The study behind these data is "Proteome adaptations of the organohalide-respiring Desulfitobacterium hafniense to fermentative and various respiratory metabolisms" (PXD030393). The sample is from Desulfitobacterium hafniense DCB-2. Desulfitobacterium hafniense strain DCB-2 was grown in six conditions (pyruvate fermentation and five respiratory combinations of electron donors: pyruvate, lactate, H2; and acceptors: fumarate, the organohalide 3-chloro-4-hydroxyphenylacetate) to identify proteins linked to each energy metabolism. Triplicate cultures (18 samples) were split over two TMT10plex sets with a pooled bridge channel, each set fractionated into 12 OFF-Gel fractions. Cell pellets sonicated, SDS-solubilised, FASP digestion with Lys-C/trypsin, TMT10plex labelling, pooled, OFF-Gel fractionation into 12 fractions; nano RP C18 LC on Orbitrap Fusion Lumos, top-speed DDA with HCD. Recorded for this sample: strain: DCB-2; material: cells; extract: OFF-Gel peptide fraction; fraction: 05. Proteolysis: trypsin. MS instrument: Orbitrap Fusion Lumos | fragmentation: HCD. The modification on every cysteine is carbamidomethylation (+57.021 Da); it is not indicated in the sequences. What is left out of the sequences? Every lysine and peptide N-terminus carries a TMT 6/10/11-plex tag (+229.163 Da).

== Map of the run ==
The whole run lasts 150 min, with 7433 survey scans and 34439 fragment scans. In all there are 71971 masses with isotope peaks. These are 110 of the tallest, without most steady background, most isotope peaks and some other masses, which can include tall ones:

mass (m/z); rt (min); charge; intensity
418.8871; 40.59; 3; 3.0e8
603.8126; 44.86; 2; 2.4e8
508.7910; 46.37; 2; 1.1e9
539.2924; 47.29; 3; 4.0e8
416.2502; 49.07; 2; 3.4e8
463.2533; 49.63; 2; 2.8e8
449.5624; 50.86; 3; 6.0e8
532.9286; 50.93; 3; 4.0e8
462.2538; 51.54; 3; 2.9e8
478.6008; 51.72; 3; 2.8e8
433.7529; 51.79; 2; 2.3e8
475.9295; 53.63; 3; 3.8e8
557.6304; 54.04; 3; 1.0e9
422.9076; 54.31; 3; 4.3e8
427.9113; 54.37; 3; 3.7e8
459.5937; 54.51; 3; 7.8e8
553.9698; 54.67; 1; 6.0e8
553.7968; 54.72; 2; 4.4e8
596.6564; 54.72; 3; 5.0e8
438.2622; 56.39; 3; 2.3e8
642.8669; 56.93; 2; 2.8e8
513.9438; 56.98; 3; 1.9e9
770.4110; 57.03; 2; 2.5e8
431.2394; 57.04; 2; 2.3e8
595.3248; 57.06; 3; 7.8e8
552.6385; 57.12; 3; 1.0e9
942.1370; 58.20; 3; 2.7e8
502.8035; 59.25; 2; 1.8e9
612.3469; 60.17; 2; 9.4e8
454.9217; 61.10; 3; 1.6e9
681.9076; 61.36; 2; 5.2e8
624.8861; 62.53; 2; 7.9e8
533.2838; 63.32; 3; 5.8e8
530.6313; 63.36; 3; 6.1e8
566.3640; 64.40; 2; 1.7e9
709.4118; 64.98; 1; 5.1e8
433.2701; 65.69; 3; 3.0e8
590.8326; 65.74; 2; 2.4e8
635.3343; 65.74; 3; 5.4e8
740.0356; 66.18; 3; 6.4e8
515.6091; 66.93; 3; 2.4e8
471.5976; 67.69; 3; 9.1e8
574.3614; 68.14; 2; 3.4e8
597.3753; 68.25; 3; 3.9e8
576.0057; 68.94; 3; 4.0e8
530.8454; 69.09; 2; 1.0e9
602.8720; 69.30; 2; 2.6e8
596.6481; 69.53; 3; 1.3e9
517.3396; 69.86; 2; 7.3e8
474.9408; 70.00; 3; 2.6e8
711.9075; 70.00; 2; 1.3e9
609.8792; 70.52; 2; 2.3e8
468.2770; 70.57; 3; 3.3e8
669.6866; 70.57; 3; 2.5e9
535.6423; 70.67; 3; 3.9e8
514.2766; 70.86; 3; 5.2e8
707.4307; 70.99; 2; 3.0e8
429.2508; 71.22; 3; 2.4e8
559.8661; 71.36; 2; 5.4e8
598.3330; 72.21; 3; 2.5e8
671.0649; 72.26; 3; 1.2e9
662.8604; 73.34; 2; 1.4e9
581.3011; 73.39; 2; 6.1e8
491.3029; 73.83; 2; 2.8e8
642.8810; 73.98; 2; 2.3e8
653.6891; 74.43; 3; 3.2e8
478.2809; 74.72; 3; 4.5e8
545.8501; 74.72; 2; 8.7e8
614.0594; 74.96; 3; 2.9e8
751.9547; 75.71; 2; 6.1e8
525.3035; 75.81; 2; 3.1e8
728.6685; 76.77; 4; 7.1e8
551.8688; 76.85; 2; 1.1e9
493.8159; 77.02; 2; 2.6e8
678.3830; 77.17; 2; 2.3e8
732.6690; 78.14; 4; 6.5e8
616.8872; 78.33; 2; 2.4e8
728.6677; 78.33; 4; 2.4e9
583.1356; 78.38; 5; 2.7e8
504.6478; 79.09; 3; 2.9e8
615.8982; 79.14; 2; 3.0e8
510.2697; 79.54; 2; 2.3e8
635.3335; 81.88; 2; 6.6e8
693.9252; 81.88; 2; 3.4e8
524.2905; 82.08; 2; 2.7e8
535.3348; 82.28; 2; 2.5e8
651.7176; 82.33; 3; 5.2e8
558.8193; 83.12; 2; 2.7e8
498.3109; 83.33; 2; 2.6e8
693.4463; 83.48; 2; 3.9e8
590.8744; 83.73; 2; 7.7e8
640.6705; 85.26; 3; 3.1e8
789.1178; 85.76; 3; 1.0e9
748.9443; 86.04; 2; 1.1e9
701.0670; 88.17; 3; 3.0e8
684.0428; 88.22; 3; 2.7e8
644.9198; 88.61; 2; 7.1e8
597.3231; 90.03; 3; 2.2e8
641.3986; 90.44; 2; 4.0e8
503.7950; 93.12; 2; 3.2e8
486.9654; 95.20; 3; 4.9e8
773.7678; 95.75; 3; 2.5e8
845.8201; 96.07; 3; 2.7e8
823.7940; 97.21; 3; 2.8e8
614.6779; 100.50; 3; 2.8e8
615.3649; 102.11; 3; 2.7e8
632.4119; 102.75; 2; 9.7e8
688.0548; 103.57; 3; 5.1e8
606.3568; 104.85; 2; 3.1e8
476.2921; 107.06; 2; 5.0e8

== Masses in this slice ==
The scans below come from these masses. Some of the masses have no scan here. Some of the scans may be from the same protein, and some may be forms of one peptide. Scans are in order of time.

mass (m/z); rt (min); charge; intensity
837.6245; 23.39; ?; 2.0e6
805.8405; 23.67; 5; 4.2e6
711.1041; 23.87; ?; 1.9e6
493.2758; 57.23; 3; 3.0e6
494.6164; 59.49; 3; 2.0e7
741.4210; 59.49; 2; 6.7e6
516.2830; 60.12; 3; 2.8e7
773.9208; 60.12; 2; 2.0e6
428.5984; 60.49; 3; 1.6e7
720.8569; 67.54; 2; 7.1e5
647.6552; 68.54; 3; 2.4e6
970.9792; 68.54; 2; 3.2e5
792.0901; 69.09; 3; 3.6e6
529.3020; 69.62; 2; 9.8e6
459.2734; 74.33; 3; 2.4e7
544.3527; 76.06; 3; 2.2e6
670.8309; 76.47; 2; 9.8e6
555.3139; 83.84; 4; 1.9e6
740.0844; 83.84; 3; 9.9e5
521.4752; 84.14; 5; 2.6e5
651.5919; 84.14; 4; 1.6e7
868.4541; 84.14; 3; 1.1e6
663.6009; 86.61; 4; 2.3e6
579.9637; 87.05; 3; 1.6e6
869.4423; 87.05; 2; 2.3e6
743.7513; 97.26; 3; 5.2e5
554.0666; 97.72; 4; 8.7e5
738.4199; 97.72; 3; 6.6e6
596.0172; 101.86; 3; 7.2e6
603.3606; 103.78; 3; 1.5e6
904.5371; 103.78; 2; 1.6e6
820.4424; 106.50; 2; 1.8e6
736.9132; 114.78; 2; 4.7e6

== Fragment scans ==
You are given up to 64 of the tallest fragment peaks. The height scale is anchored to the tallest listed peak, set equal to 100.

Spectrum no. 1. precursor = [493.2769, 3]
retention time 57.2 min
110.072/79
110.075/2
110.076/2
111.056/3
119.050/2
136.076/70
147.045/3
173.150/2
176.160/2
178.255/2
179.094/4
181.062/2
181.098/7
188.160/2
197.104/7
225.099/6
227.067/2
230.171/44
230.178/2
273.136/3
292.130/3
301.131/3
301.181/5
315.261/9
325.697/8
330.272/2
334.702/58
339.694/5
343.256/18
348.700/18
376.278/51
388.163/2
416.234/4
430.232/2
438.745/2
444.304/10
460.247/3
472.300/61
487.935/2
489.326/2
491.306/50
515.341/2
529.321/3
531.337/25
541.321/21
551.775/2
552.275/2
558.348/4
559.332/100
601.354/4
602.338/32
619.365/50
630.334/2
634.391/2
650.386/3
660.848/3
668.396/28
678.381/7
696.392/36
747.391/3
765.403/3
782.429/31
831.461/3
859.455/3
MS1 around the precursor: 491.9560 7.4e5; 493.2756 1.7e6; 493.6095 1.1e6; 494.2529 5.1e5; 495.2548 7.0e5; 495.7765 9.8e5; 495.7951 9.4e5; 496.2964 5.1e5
Suggested sequence: LESHYQDK (99%)
Matched peaks: y1 at 376.278, y2 at 491.306, y3 at 619.365, y4 at 782.429, y5^2+ at 460.247, b1 at 343.256, b2 at 472.300, b3 at 559.332, b4 at 696.392, b4^2+ at 348.700, b5 at 859.455, b5^2+ at 430.232, b7^2+ at 551.775, y3-H2O at 601.354, y3-NH3 at 602.338, y3-H2O^2+ at 301.181, y4-NH3 at 765.403, b3-H2O at 541.321, b4-H2O at 678.381, b4-H2O^2+ at 339.694, a1 at 315.261, a2 at 444.304, a3 at 531.337, a4 at 668.396, a5 at 831.461, internal SH-CO at 197.104, internal SH at 225.099, internal HY-CO at 273.136, internal YQ at 292.130, internal HY at 301.131, internal SHY at 388.163, imm H at 110.072, imm Y at 136.076, whole tag at 230.171, b7^2+ isotope at 552.275

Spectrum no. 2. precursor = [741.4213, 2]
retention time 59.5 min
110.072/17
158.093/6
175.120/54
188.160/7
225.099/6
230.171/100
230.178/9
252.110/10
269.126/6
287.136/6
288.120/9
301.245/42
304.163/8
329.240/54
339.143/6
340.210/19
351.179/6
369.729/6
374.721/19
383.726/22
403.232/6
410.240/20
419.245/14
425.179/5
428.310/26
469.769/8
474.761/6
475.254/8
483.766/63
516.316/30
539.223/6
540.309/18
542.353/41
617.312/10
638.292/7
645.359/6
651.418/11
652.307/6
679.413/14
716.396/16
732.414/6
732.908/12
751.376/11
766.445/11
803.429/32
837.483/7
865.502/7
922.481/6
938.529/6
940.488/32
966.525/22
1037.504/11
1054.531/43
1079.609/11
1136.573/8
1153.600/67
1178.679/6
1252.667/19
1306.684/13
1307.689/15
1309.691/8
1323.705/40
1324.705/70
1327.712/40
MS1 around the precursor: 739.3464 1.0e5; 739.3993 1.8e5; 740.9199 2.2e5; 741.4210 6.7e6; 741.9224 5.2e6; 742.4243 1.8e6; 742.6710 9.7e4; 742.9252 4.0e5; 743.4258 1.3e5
Suggested sequence: VVNHSAELVER (99%)
Matched peaks: y1 at 175.120, y2 at 304.163, y3 at 403.232, y4 at 516.316, y5 at 645.359, y6 at 716.396, y7 at 803.429, y8 at 940.488, y9 at 1054.531, y10 at 1153.600, b1 at 329.240, b2 at 428.310, b3 at 542.353, b4 at 679.413, b5 at 766.445, b5^2+ at 383.726, b6 at 837.483, b6^2+ at 419.245, b7 at 966.525, b7^2+ at 483.766, b8 at 1079.609, b8^2+ at 540.309, b9 at 1178.679, y1-NH3 at 158.093, y2-NH3 at 287.136, y8-H2O at 922.481, y9-NH3 at 1037.504, y10-NH3 at 1136.573, b5-H2O^2+ at 374.721, b6-H2O^2+ at 410.240, b7-H2O^2+ at 474.761, b7-NH3^2+ at 475.254, a1 at 301.245, a4 at 651.418, a7 at 938.529, precursor-H2O^2+ at 732.414, precursor-NH3^2+ at 732.908, internal HS at 225.099, internal NH at 252.110, internal SAE at 288.120, internal NHS at 339.143, internal VNH at 351.179, internal HSAE at 425.179, imm H at 110.072, whole tag at 230.171

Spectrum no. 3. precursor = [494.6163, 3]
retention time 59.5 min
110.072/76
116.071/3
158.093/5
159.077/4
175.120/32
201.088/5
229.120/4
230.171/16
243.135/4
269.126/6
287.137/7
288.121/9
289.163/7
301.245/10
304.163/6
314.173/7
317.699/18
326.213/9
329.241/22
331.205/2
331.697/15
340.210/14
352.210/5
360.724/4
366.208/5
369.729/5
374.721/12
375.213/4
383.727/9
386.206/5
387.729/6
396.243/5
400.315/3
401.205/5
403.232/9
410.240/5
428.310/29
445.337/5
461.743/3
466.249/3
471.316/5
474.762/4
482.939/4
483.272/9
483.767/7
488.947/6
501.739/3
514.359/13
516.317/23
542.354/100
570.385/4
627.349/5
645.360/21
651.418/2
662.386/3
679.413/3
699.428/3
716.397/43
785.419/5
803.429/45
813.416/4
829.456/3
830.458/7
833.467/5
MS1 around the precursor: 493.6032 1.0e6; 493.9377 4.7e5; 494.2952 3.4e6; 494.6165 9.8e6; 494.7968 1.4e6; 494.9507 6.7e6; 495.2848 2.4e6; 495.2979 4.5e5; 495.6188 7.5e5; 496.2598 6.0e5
Same neutral mass as scan 2, in a different charge state and at about the same time. Shared peaks include that scan's b7^2+, y1, y2, y3, y4, y5, y6 and y7.
Suggested sequence: VVNHSAELVER (99%)
Matched peaks: y1 at 175.120, y2 at 304.163, y3 at 403.232, y4 at 516.317, y5 at 645.360, y6 at 716.397, y7 at 803.429, b1 at 329.241, b2 at 428.310, b3 at 542.354, b4 at 679.413, b4^2+ at 340.210, b5^2+ at 383.727, b7^2+ at 483.767, y1-NH3 at 158.093, y2-NH3 at 287.137, y3-NH3 at 386.206, y5-H2O at 627.349, y7-H2O at 785.419, y8-H2O^2+ at 461.743, b4-NH3 at 662.386, b4-H2O^2+ at 331.205, b4-NH3^2+ at 331.697, b5-H2O^2+ at 374.721, b5-NH3^2+ at 375.213, b6-H2O^2+ at 410.240, b7-H2O^2+ at 474.762, a1 at 301.245, a2 at 400.315, a3 at 514.359, a4 at 651.418, internal SA at 159.077, internal AE at 201.088, internal VE at 229.120, internal EL at 243.135, internal SAE at 288.121, internal AEL at 314.173, internal SAEL at 401.205, imm H at 110.072, whole tag at 230.171

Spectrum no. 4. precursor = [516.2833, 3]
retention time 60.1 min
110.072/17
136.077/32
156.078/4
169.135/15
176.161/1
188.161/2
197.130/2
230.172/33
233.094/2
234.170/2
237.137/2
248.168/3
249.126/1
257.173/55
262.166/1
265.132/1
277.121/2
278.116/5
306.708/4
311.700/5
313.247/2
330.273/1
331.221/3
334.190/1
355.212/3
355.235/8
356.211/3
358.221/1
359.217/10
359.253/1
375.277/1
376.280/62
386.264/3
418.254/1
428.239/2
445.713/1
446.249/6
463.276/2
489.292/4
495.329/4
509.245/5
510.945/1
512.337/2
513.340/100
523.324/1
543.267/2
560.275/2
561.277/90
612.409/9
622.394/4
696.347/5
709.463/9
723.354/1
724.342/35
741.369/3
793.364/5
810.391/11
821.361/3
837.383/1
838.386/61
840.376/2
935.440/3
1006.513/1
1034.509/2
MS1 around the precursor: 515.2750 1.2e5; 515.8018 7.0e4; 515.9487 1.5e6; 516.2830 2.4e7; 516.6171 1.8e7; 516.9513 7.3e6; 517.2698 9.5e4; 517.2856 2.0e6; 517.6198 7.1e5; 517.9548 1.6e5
Suggested sequence: ESDYNPVHK (99%)
Matched peaks: y1 at 376.280, y2 at 513.340, y2^2+ at 257.173, y3 at 612.409, y3^2+ at 306.708, y4 at 709.463, y4^2+ at 355.235, b1 at 359.217, b2 at 446.249, b3 at 561.277, b4 at 724.342, b5 at 838.386, b6 at 935.440, b7 at 1034.509, y1-NH3 at 359.253, y2-H2O at 495.329, b2-H2O at 428.239, b3-H2O at 543.267, b5-NH3 at 821.361, a1 at 331.221, a2 at 418.254, a4 at 696.347, a5 at 810.391, a7 at 1006.513, internal PV-CO at 169.135, internal PV at 197.130, internal VH at 237.137, internal YN at 278.116, internal PVH at 334.190, imm H at 110.072, imm Y at 136.077, whole tag at 230.172

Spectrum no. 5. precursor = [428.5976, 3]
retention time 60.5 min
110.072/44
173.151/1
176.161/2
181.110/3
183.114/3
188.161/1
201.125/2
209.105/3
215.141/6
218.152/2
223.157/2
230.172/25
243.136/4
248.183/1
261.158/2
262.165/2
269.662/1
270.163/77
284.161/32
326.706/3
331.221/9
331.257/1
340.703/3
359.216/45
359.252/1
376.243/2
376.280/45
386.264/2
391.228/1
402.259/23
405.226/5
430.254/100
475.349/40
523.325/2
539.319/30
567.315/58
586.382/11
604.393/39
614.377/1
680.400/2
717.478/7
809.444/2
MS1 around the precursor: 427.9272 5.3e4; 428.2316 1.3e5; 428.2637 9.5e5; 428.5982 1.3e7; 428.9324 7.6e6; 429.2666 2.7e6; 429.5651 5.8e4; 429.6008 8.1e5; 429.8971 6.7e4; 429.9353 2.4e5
Suggested sequence: EAHIEVK (99%)
Matched peaks: y1 at 376.280, y2 at 475.349, y3 at 604.393, y4 at 717.478, b1 at 359.216, b2 at 430.254, b3 at 567.315, b3^2+ at 284.161, b4 at 680.400, b4^2+ at 340.703, b5 at 809.444, b5^2+ at 405.226, y1-NH3 at 359.252, y3-H2O at 586.382, a1 at 331.221, a2 at 402.259, a3 at 539.319, internal AH-CO at 181.110, internal AH at 209.105, internal IE-CO at 215.141, internal IE at 243.136, imm H at 110.072, whole tag at 230.172

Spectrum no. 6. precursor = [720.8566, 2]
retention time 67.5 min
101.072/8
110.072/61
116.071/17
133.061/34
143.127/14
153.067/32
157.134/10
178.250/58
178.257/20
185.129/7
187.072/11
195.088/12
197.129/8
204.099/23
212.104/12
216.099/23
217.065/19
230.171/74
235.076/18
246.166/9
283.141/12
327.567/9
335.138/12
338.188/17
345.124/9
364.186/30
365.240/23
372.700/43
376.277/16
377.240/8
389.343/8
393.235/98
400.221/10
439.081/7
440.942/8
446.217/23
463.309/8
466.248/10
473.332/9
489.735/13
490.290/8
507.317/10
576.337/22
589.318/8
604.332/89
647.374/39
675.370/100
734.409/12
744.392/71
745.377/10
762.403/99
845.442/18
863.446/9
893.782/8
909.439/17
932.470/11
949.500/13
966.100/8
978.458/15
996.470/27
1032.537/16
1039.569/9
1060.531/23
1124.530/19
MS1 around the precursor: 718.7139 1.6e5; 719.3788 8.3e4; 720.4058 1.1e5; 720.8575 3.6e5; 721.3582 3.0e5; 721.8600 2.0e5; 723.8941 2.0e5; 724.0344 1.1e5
Suggested sequence: YPNASM[Oxidation]SQLAN (99%)
Matched peaks: y1 at 133.061, y2 at 204.099, b1 at 393.235, b2 at 490.290, b3 at 604.332, b4 at 675.370, b5 at 762.403, b6 at 909.439, b7 at 996.470, b8 at 1124.530, y2-NH3 at 187.072, b5-H2O at 744.392, b5-NH3 at 745.377, b6-CH4SO at 845.442, b7-CH4SO at 932.470, b7-H2O at 978.458, b8-CH4SO at 1060.531, a1 at 365.240, a3 at 576.337, a4 at 647.374, a5 at 734.409, internal LA-CO at 157.134, internal LA at 185.129, internal PN at 212.104, internal SQ at 216.099, internal SM[Oxidation]-H2O at 217.065, internal SM[Oxidation] at 235.076, internal PNA at 283.141, internal SQLA at 400.221, imm Q at 101.072, whole tag at 230.171

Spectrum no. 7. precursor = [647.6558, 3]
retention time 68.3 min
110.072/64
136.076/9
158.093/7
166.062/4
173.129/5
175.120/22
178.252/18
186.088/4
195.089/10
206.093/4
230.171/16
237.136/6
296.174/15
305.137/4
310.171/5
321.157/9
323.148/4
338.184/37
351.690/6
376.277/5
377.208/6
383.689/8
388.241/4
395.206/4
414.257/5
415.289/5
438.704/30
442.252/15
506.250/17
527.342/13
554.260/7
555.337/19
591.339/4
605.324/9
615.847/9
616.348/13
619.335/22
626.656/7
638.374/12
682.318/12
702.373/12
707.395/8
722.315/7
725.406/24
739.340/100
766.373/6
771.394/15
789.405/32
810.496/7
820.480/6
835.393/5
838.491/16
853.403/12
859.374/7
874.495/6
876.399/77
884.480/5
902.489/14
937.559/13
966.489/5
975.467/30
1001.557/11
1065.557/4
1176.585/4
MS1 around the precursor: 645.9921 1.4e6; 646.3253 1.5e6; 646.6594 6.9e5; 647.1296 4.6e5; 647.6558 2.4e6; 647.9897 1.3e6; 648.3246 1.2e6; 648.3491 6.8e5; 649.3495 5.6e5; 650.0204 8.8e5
Suggested sequence: M[Oxidation]EIM[Oxidation]SIVHGQSEYR (99%)
Matched peaks: y1 at 175.120, y2 at 338.184, y4 at 554.260, y5 at 682.318, y6 at 739.340, y7 at 876.399, y7^2+ at 438.704, y8 at 975.467, b1 at 377.208, b2 at 506.250, b3 at 619.335, b4 at 766.373, b5 at 853.403, b6 at 966.489, b7 at 1065.557, y1-NH3 at 158.093, y2-NH3 at 321.157, y6-NH3 at 722.315, y7-NH3 at 859.374, b2-CH4SO at 442.252, b3-CH4SO at 555.337, b4-CH4SO at 702.373, b5-CH4SO at 789.405, b5-H2O at 835.393, b6-CH4SO at 902.489, b7-CH4SO at 1001.557, a3 at 591.339, internal GQ at 186.088, internal HG at 195.089, internal VH at 237.136, internal HGQ at 323.148, imm H at 110.072, imm Y at 136.076, whole tag at 230.171

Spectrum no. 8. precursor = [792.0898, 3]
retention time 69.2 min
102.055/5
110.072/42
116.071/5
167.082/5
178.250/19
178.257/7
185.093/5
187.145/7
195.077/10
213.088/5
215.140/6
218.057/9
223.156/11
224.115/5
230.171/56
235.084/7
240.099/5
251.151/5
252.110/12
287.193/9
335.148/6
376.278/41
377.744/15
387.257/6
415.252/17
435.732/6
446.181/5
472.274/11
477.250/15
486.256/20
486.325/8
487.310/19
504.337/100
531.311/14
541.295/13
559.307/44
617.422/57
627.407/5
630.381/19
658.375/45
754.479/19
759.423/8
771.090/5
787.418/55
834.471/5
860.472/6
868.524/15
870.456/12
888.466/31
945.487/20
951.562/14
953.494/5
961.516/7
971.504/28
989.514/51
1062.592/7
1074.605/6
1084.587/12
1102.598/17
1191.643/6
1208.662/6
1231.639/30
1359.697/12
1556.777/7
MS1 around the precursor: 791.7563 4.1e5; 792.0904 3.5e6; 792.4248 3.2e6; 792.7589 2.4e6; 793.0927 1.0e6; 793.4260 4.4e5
Suggested sequence: GQGSVETTIEQM[Oxidation]NHIQK (99%)
Matched peaks: y1 at 376.278, y2 at 504.337, y3 at 617.422, y4 at 754.479, y4^2+ at 377.744, y5 at 868.524, b1 at 287.193, b2 at 415.252, b3 at 472.274, b4 at 559.307, b5 at 658.375, b6 at 787.418, b7 at 888.466, b8 at 989.514, b9 at 1102.598, b10 at 1231.639, b11 at 1359.697, y2-H2O at 486.325, y2-NH3 at 487.310, y6-CH4SO at 951.562, y8-CH4SO at 1208.662, b4-H2O at 541.295, b7-H2O at 870.456, b8-H2O at 971.504, b9-H2O at 1084.587, b13-CH4SO at 1556.777, a2 at 387.257, a4 at 531.311, a5 at 630.381, a6 at 759.423, a7 at 860.472, a8 at 961.516, a9 at 1074.605, internal TI-CO at 187.145, internal TI at 215.140, internal HI-CO at 223.156, internal NH-CO at 224.115, internal HI at 251.151, internal NH at 252.110, imm E at 102.055, imm H at 110.072, whole tag at 230.171

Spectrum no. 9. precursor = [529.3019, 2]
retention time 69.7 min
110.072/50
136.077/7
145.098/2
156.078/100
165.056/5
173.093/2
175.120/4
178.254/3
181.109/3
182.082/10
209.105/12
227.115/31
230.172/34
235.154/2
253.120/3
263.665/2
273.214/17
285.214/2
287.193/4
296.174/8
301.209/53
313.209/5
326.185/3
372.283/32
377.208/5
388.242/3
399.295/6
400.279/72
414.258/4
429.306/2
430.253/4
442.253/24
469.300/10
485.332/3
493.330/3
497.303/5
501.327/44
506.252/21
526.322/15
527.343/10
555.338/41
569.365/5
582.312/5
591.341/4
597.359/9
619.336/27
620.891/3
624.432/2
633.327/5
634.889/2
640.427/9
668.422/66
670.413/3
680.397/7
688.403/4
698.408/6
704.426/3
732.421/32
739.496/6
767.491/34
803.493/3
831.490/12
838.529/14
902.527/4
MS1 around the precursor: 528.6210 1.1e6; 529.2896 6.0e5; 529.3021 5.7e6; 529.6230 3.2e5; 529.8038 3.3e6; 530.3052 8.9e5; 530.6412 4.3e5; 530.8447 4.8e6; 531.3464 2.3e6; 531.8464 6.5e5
Suggested sequence: M[Oxidation]EILVAH (99%)
Matched peaks: y1 at 156.078, y2 at 227.115, y3 at 326.185, b1 at 377.208, b2 at 506.252, b3 at 619.336, b4 at 732.421, b5 at 831.490, b6 at 902.527, y2-H2O at 209.105, b2-CH4SO at 442.253, b3-CH4SO at 555.338, b4-CH4SO at 668.422, b5-CH4SO at 767.491, b6-CH4SO at 838.529, a3 at 591.341, a4 at 704.426, a5 at 803.493, precursor-CH4SO^2+ at 497.303, imm H at 110.072, whole tag at 230.172

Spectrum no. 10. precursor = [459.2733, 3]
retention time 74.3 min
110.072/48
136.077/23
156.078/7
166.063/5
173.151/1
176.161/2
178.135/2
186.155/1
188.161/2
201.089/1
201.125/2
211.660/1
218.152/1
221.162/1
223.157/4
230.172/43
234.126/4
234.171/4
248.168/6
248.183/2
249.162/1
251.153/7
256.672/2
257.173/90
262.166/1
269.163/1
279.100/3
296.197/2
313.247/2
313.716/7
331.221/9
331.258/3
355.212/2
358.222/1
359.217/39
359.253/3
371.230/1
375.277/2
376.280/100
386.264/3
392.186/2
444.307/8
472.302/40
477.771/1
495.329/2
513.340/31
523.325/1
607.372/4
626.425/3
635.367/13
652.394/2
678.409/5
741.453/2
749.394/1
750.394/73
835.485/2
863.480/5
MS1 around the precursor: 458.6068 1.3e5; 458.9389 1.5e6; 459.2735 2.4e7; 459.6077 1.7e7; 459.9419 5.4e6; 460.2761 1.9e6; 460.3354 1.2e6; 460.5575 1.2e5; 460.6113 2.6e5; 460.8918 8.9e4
Suggested sequence: ELYDLHK (99%)
Matched peaks: y1 at 376.280, y2 at 513.340, y2^2+ at 257.173, y3 at 626.425, y3^2+ at 313.716, y4 at 741.453, y4^2+ at 371.230, b1 at 359.217, b2 at 472.302, b3 at 635.367, b4 at 750.394, b5 at 863.480, y1-NH3 at 359.253, y2-H2O at 495.329, a1 at 331.221, a2 at 444.307, a3 at 607.372, a5 at 835.485, internal LH-CO at 223.157, internal LH at 251.153, internal YD at 279.100, internal LYD at 392.186, imm H at 110.072, imm Y at 136.077, whole tag at 230.172

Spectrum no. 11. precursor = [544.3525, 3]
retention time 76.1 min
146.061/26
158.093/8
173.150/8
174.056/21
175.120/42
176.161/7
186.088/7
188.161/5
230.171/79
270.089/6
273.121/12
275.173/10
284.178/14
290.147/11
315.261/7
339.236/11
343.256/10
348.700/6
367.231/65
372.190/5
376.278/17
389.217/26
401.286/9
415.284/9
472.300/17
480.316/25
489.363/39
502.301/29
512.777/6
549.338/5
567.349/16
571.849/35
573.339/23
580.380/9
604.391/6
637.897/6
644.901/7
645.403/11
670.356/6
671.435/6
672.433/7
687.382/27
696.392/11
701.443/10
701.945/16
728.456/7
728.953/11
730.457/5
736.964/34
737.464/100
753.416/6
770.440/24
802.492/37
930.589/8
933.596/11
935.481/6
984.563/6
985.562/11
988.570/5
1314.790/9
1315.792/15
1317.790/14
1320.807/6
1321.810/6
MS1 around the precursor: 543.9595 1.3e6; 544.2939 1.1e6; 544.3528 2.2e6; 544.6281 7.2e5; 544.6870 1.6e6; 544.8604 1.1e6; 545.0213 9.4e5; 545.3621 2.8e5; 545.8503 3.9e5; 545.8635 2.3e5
Suggested sequence: LEKPTDLK (99%)
Matched peaks: y1 at 376.278, y2 at 489.363, y3 at 604.391, y5 at 802.492, y6^2+ at 580.380, y7^2+ at 644.901, b1 at 343.256, b2 at 472.300, b3^2+ at 415.284, b6^2+ at 571.849, a1 at 315.261, whole tag at 230.171

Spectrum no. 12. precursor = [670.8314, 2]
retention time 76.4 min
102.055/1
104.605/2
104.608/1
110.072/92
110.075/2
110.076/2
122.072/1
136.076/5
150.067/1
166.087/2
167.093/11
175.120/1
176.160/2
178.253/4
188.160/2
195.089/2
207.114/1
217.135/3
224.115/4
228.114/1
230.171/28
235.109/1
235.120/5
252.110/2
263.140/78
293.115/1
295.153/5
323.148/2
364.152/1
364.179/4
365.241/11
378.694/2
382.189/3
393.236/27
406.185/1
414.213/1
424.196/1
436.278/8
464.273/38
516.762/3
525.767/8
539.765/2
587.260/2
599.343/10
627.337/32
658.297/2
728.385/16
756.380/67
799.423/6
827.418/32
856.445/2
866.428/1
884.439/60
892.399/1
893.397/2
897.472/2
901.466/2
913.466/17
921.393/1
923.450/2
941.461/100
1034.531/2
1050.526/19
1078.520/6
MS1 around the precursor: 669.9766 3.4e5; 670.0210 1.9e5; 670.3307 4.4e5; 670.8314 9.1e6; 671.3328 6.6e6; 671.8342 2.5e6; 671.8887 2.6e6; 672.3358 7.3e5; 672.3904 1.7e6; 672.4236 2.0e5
Suggested sequence: YAYEAGGHPF (99%)
Matched peaks: y1 at 166.087, y2 at 263.140, b1 at 393.236, b2 at 464.273, b3 at 627.337, b4 at 756.380, b5 at 827.418, b6 at 884.439, b7 at 941.461, b8 at 1078.520, b8^2+ at 539.765, y3-H2O at 382.189, b6-H2O at 866.428, b7-H2O at 923.450, a1 at 365.241, a2 at 436.278, a3 at 599.343, a4 at 728.385, a5 at 799.423, a6 at 856.445, a7 at 913.466, a8 at 1050.526, internal GH-CO at 167.093, internal GH at 195.089, internal AY-CO at 207.114, internal AY at 235.109, internal HP at 235.120, internal GGH at 252.110, internal YE at 293.115, internal AGGH at 323.148, internal AYE at 364.152, imm E at 102.055, imm H at 110.072, imm Y at 136.076, whole tag at 230.171

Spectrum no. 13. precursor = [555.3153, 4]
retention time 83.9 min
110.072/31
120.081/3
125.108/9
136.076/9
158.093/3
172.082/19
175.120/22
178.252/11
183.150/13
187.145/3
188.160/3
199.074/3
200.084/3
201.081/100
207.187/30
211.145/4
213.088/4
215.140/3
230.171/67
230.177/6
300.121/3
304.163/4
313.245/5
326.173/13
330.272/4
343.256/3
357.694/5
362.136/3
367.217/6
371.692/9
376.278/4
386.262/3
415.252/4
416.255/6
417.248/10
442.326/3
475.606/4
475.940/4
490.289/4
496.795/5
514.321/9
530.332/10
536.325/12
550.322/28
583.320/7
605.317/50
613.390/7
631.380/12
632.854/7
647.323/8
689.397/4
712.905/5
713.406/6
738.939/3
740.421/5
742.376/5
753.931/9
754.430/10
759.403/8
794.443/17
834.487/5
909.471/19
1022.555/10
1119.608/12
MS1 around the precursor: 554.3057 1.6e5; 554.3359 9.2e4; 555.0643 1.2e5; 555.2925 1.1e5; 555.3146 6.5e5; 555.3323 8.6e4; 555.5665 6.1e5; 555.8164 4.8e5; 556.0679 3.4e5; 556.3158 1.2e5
Suggested sequence: PYDHKPLDYTLLER (99%)
Matched peaks: y1 at 175.120, y2 at 304.163, y3 at 417.248, y4 at 530.332, y5 at 631.380, y6 at 794.443, y7 at 909.471, y8 at 1022.555, y9 at 1119.608, y10^2+ at 738.939, b2 at 490.289, b3 at 605.317, b4 at 742.376, b4^2+ at 371.692, b5^2+ at 550.322, b5^3+ at 367.217, b8^2+ at 712.905, b8^3+ at 475.606, y1-NH3 at 158.093, internal PLD at 326.173, imm H at 110.072, imm Y at 136.076, whole tag at 230.171, b8^3+ isotope at 475.940, b8^2+ isotope at 713.406

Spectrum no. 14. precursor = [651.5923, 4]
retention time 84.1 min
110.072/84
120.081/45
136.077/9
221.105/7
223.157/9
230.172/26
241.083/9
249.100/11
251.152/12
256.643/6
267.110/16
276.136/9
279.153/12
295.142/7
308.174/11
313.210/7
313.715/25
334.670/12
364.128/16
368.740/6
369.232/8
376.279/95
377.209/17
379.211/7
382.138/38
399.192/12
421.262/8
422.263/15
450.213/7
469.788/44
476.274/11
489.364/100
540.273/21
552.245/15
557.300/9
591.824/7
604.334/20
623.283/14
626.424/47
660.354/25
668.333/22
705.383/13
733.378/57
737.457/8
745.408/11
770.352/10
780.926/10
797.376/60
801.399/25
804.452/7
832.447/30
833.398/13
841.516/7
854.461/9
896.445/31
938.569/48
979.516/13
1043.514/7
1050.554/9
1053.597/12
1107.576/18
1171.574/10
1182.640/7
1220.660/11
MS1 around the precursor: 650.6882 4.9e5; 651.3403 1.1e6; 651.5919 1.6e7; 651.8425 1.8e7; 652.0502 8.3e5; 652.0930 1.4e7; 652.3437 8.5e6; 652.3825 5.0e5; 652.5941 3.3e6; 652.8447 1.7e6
Suggested sequence: M[Oxidation]YQEVFAGLHEDPSQHLK (99%)
Matched peaks: y1 at 376.279, y2 at 489.364, y3 at 626.424, y3^2+ at 313.715, y5 at 841.516, y5^2+ at 421.262, y6 at 938.569, y6^2+ at 469.788, y7 at 1053.597, y8 at 1182.640, y8^2+ at 591.824, y9^2+ at 660.354, y11^2+ at 745.408, y12^2+ at 780.926, y13^2+ at 854.461, b1 at 377.209, b2 at 540.273, b3 at 668.333, b4 at 797.376, b5 at 896.445, b6 at 1043.514, b8 at 1171.574, b12^2+ at 833.398, y4-NH3 at 737.457, y4-NH3^2+ at 369.232, b2-CH4SO at 476.274, b3-CH4SO at 604.334, b4-CH4SO at 733.378, b5-CH4SO at 832.447, b6-CH4SO at 979.516, b7-CH4SO at 1050.554, b8-CH4SO at 1107.576, b9-CH4SO at 1220.660, internal LH-CO at 223.157, internal HE-H2O at 249.100, internal LH at 251.152, internal HE at 267.110, internal FAG at 276.136, internal GLH at 308.174, internal HED-H2O at 364.128, internal QHL at 379.211, internal HED at 382.138, internal PSQH at 450.213, imm H at 110.072, imm F at 120.081, imm Y at 136.077, whole tag at 230.172

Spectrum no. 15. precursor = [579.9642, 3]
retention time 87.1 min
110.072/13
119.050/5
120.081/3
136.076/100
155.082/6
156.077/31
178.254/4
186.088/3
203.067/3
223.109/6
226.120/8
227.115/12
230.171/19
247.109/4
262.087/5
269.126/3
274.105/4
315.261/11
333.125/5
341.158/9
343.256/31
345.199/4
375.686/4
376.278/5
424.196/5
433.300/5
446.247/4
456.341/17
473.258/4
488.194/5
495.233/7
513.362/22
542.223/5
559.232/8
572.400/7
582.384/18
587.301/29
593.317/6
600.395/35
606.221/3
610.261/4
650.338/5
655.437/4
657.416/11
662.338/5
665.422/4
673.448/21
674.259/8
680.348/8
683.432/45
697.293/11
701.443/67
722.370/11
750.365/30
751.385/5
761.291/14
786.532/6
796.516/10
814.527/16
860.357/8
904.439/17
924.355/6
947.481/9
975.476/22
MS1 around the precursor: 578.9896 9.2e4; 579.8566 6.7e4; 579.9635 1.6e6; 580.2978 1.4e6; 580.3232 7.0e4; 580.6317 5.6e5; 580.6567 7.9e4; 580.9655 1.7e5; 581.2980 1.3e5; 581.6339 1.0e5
Suggested sequence: IIGSTIYSDAM[Oxidation]NAH (99%)
Matched peaks: y1 at 156.077, y2 at 227.115, y3 at 341.158, y4 at 488.194, y5 at 559.232, y6 at 674.259, y7 at 761.291, y8 at 924.355, b1 at 343.256, b2 at 456.341, b3 at 513.362, b4 at 600.395, b5 at 701.443, b6 at 814.527, y4-CH4SO at 424.196, y5-CH4SO at 495.233, y6-CH4SO at 610.261, y7-CH4SO at 697.293, y8-CH4SO at 860.357, b4-H2O at 582.384, b5-H2O at 683.432, b6-H2O at 796.516, a1 at 315.261, a4 at 572.400, a5 at 673.448, a6 at 786.532, internal NA at 186.088, internal SD at 203.067, internal M[Oxidation]N at 262.087, internal SDA at 274.105, internal AM[Oxidation]N at 333.125, imm H at 110.072, imm Y at 136.076, whole tag at 230.171

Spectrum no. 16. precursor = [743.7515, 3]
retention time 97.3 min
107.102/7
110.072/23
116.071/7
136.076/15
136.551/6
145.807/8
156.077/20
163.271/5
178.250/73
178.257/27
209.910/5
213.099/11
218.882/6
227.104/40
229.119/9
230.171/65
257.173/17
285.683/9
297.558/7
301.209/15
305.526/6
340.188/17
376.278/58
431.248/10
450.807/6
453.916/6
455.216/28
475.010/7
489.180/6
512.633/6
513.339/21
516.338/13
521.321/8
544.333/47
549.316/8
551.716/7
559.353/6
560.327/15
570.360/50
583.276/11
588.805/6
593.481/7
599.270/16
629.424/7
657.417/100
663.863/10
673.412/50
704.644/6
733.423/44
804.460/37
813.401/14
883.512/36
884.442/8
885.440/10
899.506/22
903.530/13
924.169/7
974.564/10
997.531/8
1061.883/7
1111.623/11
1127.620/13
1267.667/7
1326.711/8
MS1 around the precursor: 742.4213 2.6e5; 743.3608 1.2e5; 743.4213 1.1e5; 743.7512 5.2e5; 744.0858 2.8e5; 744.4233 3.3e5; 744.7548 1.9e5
Suggested sequence: NSILP[Oxidation]ELDQAVAYGHK (65%); or none of these (35%)
Matched peaks: y1 at 376.278, y2 at 513.339, y2^2+ at 257.173, y3 at 570.360, y3^2+ at 285.683, y4 at 733.423, y5 at 804.460, y6 at 903.530, y7 at 974.564, b2 at 431.248, b3 at 544.333, b4 at 657.417, b6 at 899.506, b8 at 1127.620, b10 at 1326.711, a3 at 516.338, a4 at 629.424, internal LD at 229.119, internal P[Oxidation]ELDQ at 599.270, imm H at 110.072, imm Y at 136.076, whole tag at 230.171

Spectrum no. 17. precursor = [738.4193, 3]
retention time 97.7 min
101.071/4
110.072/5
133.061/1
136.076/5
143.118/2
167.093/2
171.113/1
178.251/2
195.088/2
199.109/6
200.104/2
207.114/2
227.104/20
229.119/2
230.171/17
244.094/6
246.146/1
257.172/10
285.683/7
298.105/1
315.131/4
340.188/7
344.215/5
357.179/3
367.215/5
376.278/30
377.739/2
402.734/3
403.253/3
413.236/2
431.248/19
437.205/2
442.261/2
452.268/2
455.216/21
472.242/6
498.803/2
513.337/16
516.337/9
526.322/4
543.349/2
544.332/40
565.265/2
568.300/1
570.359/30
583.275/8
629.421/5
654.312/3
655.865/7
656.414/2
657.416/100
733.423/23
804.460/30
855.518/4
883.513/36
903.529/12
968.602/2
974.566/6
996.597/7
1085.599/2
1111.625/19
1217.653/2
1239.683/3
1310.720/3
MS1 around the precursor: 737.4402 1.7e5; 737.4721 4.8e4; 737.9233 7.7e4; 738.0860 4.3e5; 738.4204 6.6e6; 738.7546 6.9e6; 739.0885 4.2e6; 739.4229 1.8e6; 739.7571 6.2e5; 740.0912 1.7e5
Suggested sequence: NSILPELDQAVAYGHK (99%)
Matched peaks: y1 at 376.278, y2 at 513.337, y2^2+ at 257.172, y3 at 570.359, y3^2+ at 285.683, y4 at 733.423, y4^2+ at 367.215, y5 at 804.460, y5^2+ at 402.734, y6 at 903.529, y6^2+ at 452.268, y7 at 974.566, y9 at 1217.653, b1 at 344.215, b2 at 431.248, b3 at 544.332, b4 at 657.416, b6 at 883.513, b7 at 996.597, b8 at 1111.625, b9 at 1239.683, b10 at 1310.720, y8-NH3 at 1085.599, b2-H2O at 413.236, b3-H2O at 526.322, a2 at 403.253, a3 at 516.337, a4 at 629.421, a6 at 855.518, a7 at 968.602, internal AV-CO at 143.118, internal GH-CO at 167.093, internal AV at 171.113, internal GH at 195.088, internal PE-CO at 199.109, internal QA at 200.104, internal PE at 227.104, internal LD at 229.119, internal DQ at 244.094, internal DQA at 315.131, internal LPE at 340.188, internal LDQ at 357.179, internal PELD at 455.216, internal PELDQ at 583.275, internal PELDQA at 654.312, imm Q at 101.071, imm H at 110.072, imm Y at 136.076, whole tag at 230.171

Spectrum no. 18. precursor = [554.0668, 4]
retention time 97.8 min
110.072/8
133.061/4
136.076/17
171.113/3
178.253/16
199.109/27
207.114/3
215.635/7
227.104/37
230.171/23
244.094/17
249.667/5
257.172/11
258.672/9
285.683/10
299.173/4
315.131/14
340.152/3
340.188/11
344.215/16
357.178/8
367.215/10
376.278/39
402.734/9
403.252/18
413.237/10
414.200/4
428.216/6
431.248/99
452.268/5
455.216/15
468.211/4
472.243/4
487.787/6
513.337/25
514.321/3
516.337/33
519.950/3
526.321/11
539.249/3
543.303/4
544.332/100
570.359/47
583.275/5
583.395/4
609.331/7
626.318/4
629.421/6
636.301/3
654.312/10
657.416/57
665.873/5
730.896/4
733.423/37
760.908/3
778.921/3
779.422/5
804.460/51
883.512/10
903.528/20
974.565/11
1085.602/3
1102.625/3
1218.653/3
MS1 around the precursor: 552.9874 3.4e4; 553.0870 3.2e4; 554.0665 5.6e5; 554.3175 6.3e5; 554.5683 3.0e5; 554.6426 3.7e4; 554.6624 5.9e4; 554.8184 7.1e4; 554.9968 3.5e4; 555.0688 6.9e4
Same neutral mass as scan 17, at another charge and at about the same time. Recurring here: that scan's y3^2+, y4, y4^2+, y5, y5^2+, y6, y6^2+ and y7.
Suggested sequence: NSILPELDQAVAYGHK (99%)
Matched peaks: y1 at 376.278, y2 at 513.337, y2^2+ at 257.172, y3 at 570.359, y3^2+ at 285.683, y4 at 733.423, y4^2+ at 367.215, y5 at 804.460, y5^2+ at 402.734, y6 at 903.528, y6^2+ at 452.268, y7 at 974.565, y7^2+ at 487.787, y8 at 1102.625, y9^2+ at 609.331, y10^2+ at 665.873, y12^2+ at 778.921, b1 at 344.215, b2 at 431.248, b3 at 544.332, b4 at 657.416, b6 at 883.512, y8-NH3 at 1085.602, y8-NH3^2+ at 543.303, b2-H2O at 413.237, b3-H2O at 526.321, a2 at 403.252, a3 at 516.337, a4 at 629.421, internal AV at 171.113, internal PE-CO at 199.109, internal PE at 227.104, internal DQ at 244.094, internal QAV at 299.173, internal DQA at 315.131, internal LPE at 340.188, internal LDQ at 357.178, internal DQAV at 414.200, internal LDQA at 428.216, internal PELD at 455.216, internal PELDQ at 583.275, internal PELDQA at 654.312, imm H at 110.072, imm Y at 136.076, whole tag at 230.171, y12^2+ isotope at 779.422

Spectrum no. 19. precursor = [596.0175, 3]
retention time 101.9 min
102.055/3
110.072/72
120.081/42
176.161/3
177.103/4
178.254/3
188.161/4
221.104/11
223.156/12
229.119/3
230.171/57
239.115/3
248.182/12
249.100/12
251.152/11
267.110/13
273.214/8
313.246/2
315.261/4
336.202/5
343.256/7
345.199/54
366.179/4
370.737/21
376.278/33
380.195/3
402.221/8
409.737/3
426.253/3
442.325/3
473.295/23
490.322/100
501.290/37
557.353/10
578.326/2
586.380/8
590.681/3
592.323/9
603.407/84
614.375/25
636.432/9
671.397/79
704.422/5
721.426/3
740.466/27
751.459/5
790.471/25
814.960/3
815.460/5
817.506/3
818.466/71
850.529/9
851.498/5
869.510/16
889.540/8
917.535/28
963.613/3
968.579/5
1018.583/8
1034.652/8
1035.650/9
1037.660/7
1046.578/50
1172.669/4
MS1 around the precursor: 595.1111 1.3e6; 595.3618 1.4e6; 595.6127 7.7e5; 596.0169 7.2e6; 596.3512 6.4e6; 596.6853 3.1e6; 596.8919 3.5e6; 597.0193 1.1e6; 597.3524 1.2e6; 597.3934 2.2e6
Suggested sequence: N[Deamidated]GVIGFVEHLNK (99%)
Matched peaks: y1 at 376.278, y2 at 490.322, y3 at 603.407, y4 at 740.466, y4^2+ at 370.737, y5 at 869.510, y6 at 968.579, y8 at 1172.669, y11^2+ at 721.426, b1 at 345.199, b2 at 402.221, b3 at 501.290, b4 at 614.375, b5 at 671.397, b6 at 818.466, b7 at 917.535, b8 at 1046.578, b9^2+ at 592.323, y3-NH3 at 586.380, y5-H2O at 851.498, y5-H2O^2+ at 426.253, y8-NH3^2+ at 578.326, a3 at 473.295, a6 at 790.471, a7 at 889.540, a8 at 1018.583, internal HL-CO at 223.156, internal VE at 229.119, internal EH-CO at 239.115, internal EH-H2O at 249.100, internal HL at 251.152, internal EH at 267.110, internal VEH at 366.179, internal EHL at 380.195, imm E at 102.055, imm H at 110.072, imm F at 120.081, whole tag at 230.171

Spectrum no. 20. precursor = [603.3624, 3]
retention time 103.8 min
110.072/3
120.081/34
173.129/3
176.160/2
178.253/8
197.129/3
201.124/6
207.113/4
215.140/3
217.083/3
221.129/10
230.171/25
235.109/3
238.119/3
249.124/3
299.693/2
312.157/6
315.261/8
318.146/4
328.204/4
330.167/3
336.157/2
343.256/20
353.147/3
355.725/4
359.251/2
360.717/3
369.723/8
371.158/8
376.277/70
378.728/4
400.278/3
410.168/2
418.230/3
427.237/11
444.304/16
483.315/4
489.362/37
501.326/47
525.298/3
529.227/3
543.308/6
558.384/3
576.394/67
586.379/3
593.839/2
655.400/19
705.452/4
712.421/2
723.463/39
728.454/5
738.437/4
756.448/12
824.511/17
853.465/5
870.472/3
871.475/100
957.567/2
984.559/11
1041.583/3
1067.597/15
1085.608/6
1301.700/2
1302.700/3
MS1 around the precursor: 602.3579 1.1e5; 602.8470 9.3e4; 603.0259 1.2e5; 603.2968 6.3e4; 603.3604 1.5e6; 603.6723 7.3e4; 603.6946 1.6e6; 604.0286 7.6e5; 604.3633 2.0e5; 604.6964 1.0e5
Suggested sequence: ITGPGTDLTFSIK (99%)
Matched peaks: y1 at 376.277, y2 at 489.362, y3 at 576.394, y4 at 723.463, y5 at 824.511, b1 at 343.256, b2 at 444.304, b3 at 501.326, b5 at 655.400, b6 at 756.448, b7 at 871.475, b8 at 984.559, b9 at 1085.608, y1-NH3 at 359.251, y3-H2O at 558.384, y4-H2O at 705.452, b3-H2O at 483.315, b6-H2O at 738.437, b7-H2O at 853.465, b9-H2O at 1067.597, b11-H2O at 1301.700, a1 at 315.261, a6 at 728.454, internal SI-CO at 173.129, internal LT-H2O at 197.129, internal SI at 201.124, internal FS-CO at 207.113, internal LT at 215.140, internal TD at 217.083, internal TF-CO at 221.129, internal FS at 235.109, internal TF at 249.124, internal TDL-H2O at 312.157, internal TFS-H2O at 318.146, internal TDL at 330.167, internal TFS at 336.157, internal PGTD at 371.158, imm F at 120.081, whole tag at 230.171, b11-H2O isotope at 1302.700

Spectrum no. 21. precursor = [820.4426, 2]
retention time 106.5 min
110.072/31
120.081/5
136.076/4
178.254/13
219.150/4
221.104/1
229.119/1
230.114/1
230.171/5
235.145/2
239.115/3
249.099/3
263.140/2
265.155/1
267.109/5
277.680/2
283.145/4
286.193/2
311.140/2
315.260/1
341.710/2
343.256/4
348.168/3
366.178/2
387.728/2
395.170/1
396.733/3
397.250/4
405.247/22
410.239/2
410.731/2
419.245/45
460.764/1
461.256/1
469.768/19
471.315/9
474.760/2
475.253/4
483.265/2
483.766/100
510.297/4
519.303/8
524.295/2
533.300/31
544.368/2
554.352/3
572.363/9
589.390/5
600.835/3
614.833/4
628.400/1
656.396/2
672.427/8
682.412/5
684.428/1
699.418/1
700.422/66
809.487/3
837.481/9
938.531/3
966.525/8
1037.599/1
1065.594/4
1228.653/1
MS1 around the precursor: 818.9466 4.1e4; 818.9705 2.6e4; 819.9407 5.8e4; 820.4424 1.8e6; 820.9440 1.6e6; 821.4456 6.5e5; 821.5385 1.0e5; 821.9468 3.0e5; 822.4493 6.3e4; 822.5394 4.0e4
Suggested sequence: LQTQHEVYFVF (99%)
Matched peaks: y2 at 265.155, b1 at 343.256, b2 at 471.315, b3 at 572.363, b4 at 700.422, b5 at 837.481, b5^2+ at 419.245, b6 at 966.525, b6^2+ at 483.766, b7 at 1065.594, b7^2+ at 533.300, b8 at 1228.653, b8^2+ at 614.833, b3-H2O at 554.352, b4-H2O at 682.412, b5-H2O^2+ at 410.239, b5-NH3^2+ at 410.731, b6-H2O^2+ at 474.760, b6-NH3^2+ at 475.253, b7-H2O^2+ at 524.295, a1 at 315.260, a3 at 544.368, a4 at 672.427, a5 at 809.487, a6 at 938.531, a7 at 1037.599, internal EV at 229.119, internal QT at 230.114, internal VY-CO at 235.145, internal HE-CO at 239.115, internal HE-H2O at 249.099, internal VY at 263.140, internal HE at 267.109, internal YF-CO at 283.145, internal YF at 311.140, internal HEV-H2O at 348.168, internal HEV at 366.178, internal QHE at 395.170, imm H at 110.072, imm F at 120.081, imm Y at 136.076, whole tag at 230.171

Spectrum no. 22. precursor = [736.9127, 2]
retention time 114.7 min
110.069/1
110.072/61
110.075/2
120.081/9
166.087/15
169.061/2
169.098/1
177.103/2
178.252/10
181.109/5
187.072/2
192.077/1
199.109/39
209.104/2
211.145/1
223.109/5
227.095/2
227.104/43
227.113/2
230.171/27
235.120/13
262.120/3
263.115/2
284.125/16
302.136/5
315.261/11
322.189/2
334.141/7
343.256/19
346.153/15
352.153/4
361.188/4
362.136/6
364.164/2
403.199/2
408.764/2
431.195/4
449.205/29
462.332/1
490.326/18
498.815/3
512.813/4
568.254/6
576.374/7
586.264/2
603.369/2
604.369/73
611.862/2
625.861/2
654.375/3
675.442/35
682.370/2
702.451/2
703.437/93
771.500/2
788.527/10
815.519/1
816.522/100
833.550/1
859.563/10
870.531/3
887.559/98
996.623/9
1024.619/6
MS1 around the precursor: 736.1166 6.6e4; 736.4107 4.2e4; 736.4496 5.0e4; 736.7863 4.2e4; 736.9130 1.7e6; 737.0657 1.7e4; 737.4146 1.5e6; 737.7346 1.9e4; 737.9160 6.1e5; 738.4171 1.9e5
Suggested sequence: IFNVLAHPEGF (99%)
Matched peaks: y1 at 166.087, y2 at 223.109, y3 at 352.153, y4 at 449.205, y5 at 586.264, b1 at 343.256, b2 at 490.326, b3 at 604.369, b4 at 703.437, b5 at 816.522, b6 at 887.559, b7 at 1024.619, b7^2+ at 512.813, b9^2+ at 625.861, b10^2+ at 654.375, y3-H2O at 334.141, y4-H2O at 431.195, y5-H2O at 568.254, b6-NH3 at 870.531, a1 at 315.261, a2 at 462.332, a3 at 576.374, a4 at 675.442, a5 at 788.527, a6 at 859.563, a7 at 996.623, internal EG-H2O at 169.061, internal AH-CO at 181.109, internal EG at 187.072, internal PE-CO at 199.109, internal AH at 209.104, internal PE at 227.104, internal HP at 235.120, internal FN at 262.120, internal PEG at 284.125, internal LAH at 322.189, internal HPE-H2O at 346.153, internal FNV at 361.188, internal HPE at 364.164, imm H at 110.072, imm F at 120.081, whole tag at 230.171

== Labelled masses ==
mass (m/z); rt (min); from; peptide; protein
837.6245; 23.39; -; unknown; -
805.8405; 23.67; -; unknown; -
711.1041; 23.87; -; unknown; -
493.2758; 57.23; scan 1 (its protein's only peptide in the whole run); LESHYQDK; recF (rests on one peptide)
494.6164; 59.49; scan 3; VVNHSAELVER; Methyl-accepting chemotaxis sensory transducer with Cache sensor (B8FY42)
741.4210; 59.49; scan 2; VVNHSAELVER; Methyl-accepting chemotaxis sensory transducer with Cache sensor (B8FY42)
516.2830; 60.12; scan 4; ESDYNPVHK; DNA topoisomerase (ATP-hydrolyzing) (B8FW90)
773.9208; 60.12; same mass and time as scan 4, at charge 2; ESDYNPVHK; DNA topoisomerase (ATP-hydrolyzing) (B8FW90)
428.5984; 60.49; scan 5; EAHIEVK; Uncharacterized protein (B8FXS5)
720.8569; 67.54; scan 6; YPNASM[Oxidation]SQLAN; Putative aminopeptidase (B8FTI6)
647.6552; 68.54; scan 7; M[Oxidation]EIM[Oxidation]SIVHGQSEYR; Uncharacterized protein (B8FXS5)
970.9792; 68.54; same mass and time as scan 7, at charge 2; M[Oxidation]EIM[Oxidation]SIVHGQSEYR; Uncharacterized protein (B8FXS5)
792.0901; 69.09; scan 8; GQGSVETTIEQM[Oxidation]NHIQK; Methyl-accepting chemotaxis sensory transducer with Cache sensor (B8FY42)
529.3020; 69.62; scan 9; M[Oxidation]EILVAH; cbiD
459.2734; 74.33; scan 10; ELYDLHK; lipoate--protein ligase (B8FYJ4)
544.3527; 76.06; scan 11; LEKPTDLK; Peptidase M42 family protein (B8FX71)
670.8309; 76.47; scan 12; YAYEAGGHPF; Putative aminopeptidase (B8FTI6)
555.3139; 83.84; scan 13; PYDHKPLDYTLLER; Peptidase M42 family protein (B8FX71)
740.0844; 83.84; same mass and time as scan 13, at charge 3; PYDHKPLDYTLLER; Peptidase M42 family protein (B8FX71)
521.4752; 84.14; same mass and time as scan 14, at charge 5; M[Oxidation]YQEVFAGLHEDPSQHLK; folE
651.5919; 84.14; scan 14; M[Oxidation]YQEVFAGLHEDPSQHLK; folE
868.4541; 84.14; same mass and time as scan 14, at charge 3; M[Oxidation]YQEVFAGLHEDPSQHLK; folE
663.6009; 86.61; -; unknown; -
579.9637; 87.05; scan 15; IIGSTIYSDAM[Oxidation]NAH; lipoate--protein ligase (B8FYJ4)
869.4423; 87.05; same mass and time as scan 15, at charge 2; IIGSTIYSDAM[Oxidation]NAH; lipoate--protein ligase (B8FYJ4)
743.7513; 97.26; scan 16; NSILP[Oxidation]ELDQAVAYGHK (uncertain); cbiD, if the peptide is right
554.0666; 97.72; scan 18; NSILPELDQAVAYGHK; cbiD
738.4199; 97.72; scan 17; NSILPELDQAVAYGHK; cbiD
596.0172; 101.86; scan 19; N[Deamidated]GVIGFVEHLNK; DNA topoisomerase (ATP-hydrolyzing) (B8FW90)
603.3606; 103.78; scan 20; ITGPGTDLTFSIK; Putative aminopeptidase (B8FTI6)
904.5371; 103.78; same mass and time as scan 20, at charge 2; ITGPGTDLTFSIK; Putative aminopeptidase (B8FTI6)
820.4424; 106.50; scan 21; LQTQHEVYFVF; Peptidase M42 family protein (B8FX71)
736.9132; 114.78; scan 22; IFNVLAHPEGF; Putative cell wall binding repeat 2-containing protein (B8FWK9)

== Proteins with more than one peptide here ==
- Scans 2, 3 and 8: 2 peptides of Methyl-accepting chemotaxis sensory transducer with Cache sensor (Dhaf_0078, B8FY42). These scans cover residues 369-396 of its 588 residues.
- Scans 4 and 19: 2 peptides of DNA topoisomerase (ATP-hydrolyzing) (Dhaf_2676, B8FW90). These scans cover residues 224-244 of its 638 residues.
- Scans 5 and 7: 2 peptides of Uncharacterized protein (Dhaf_4679, B8FXS5). These scans cover residues 7-20 and 131-137 of its 188 residues.
- Scans 6, 12 and 20: 3 peptides of Putative aminopeptidase (Dhaf_2391, B8FTI6). These scans cover residues 44-53, 137-147 and 187-199 of its 370 residues.
- Scans 9, 17 and 18: 2 peptides of Cobalt-precorrin-5B C(1)-methyltransferase (cbiD, Q24Q31). These scans cover residues 196-211 and 286-292 of its 387 residues. Scan 16 may belong here too.
- Scans 10 and 15: 2 peptides of lipoate--protein ligase (Dhaf_2894, B8FYJ4). These scans cover residues 97-103 and 271-284 of its 334 residues.
- Scans 11, 13 and 21: 3 peptides of Peptidase M42 family protein (Dhaf_2766, B8FX71). These scans cover residues 2-15, 118-125 and 185-195 of its 336 residues.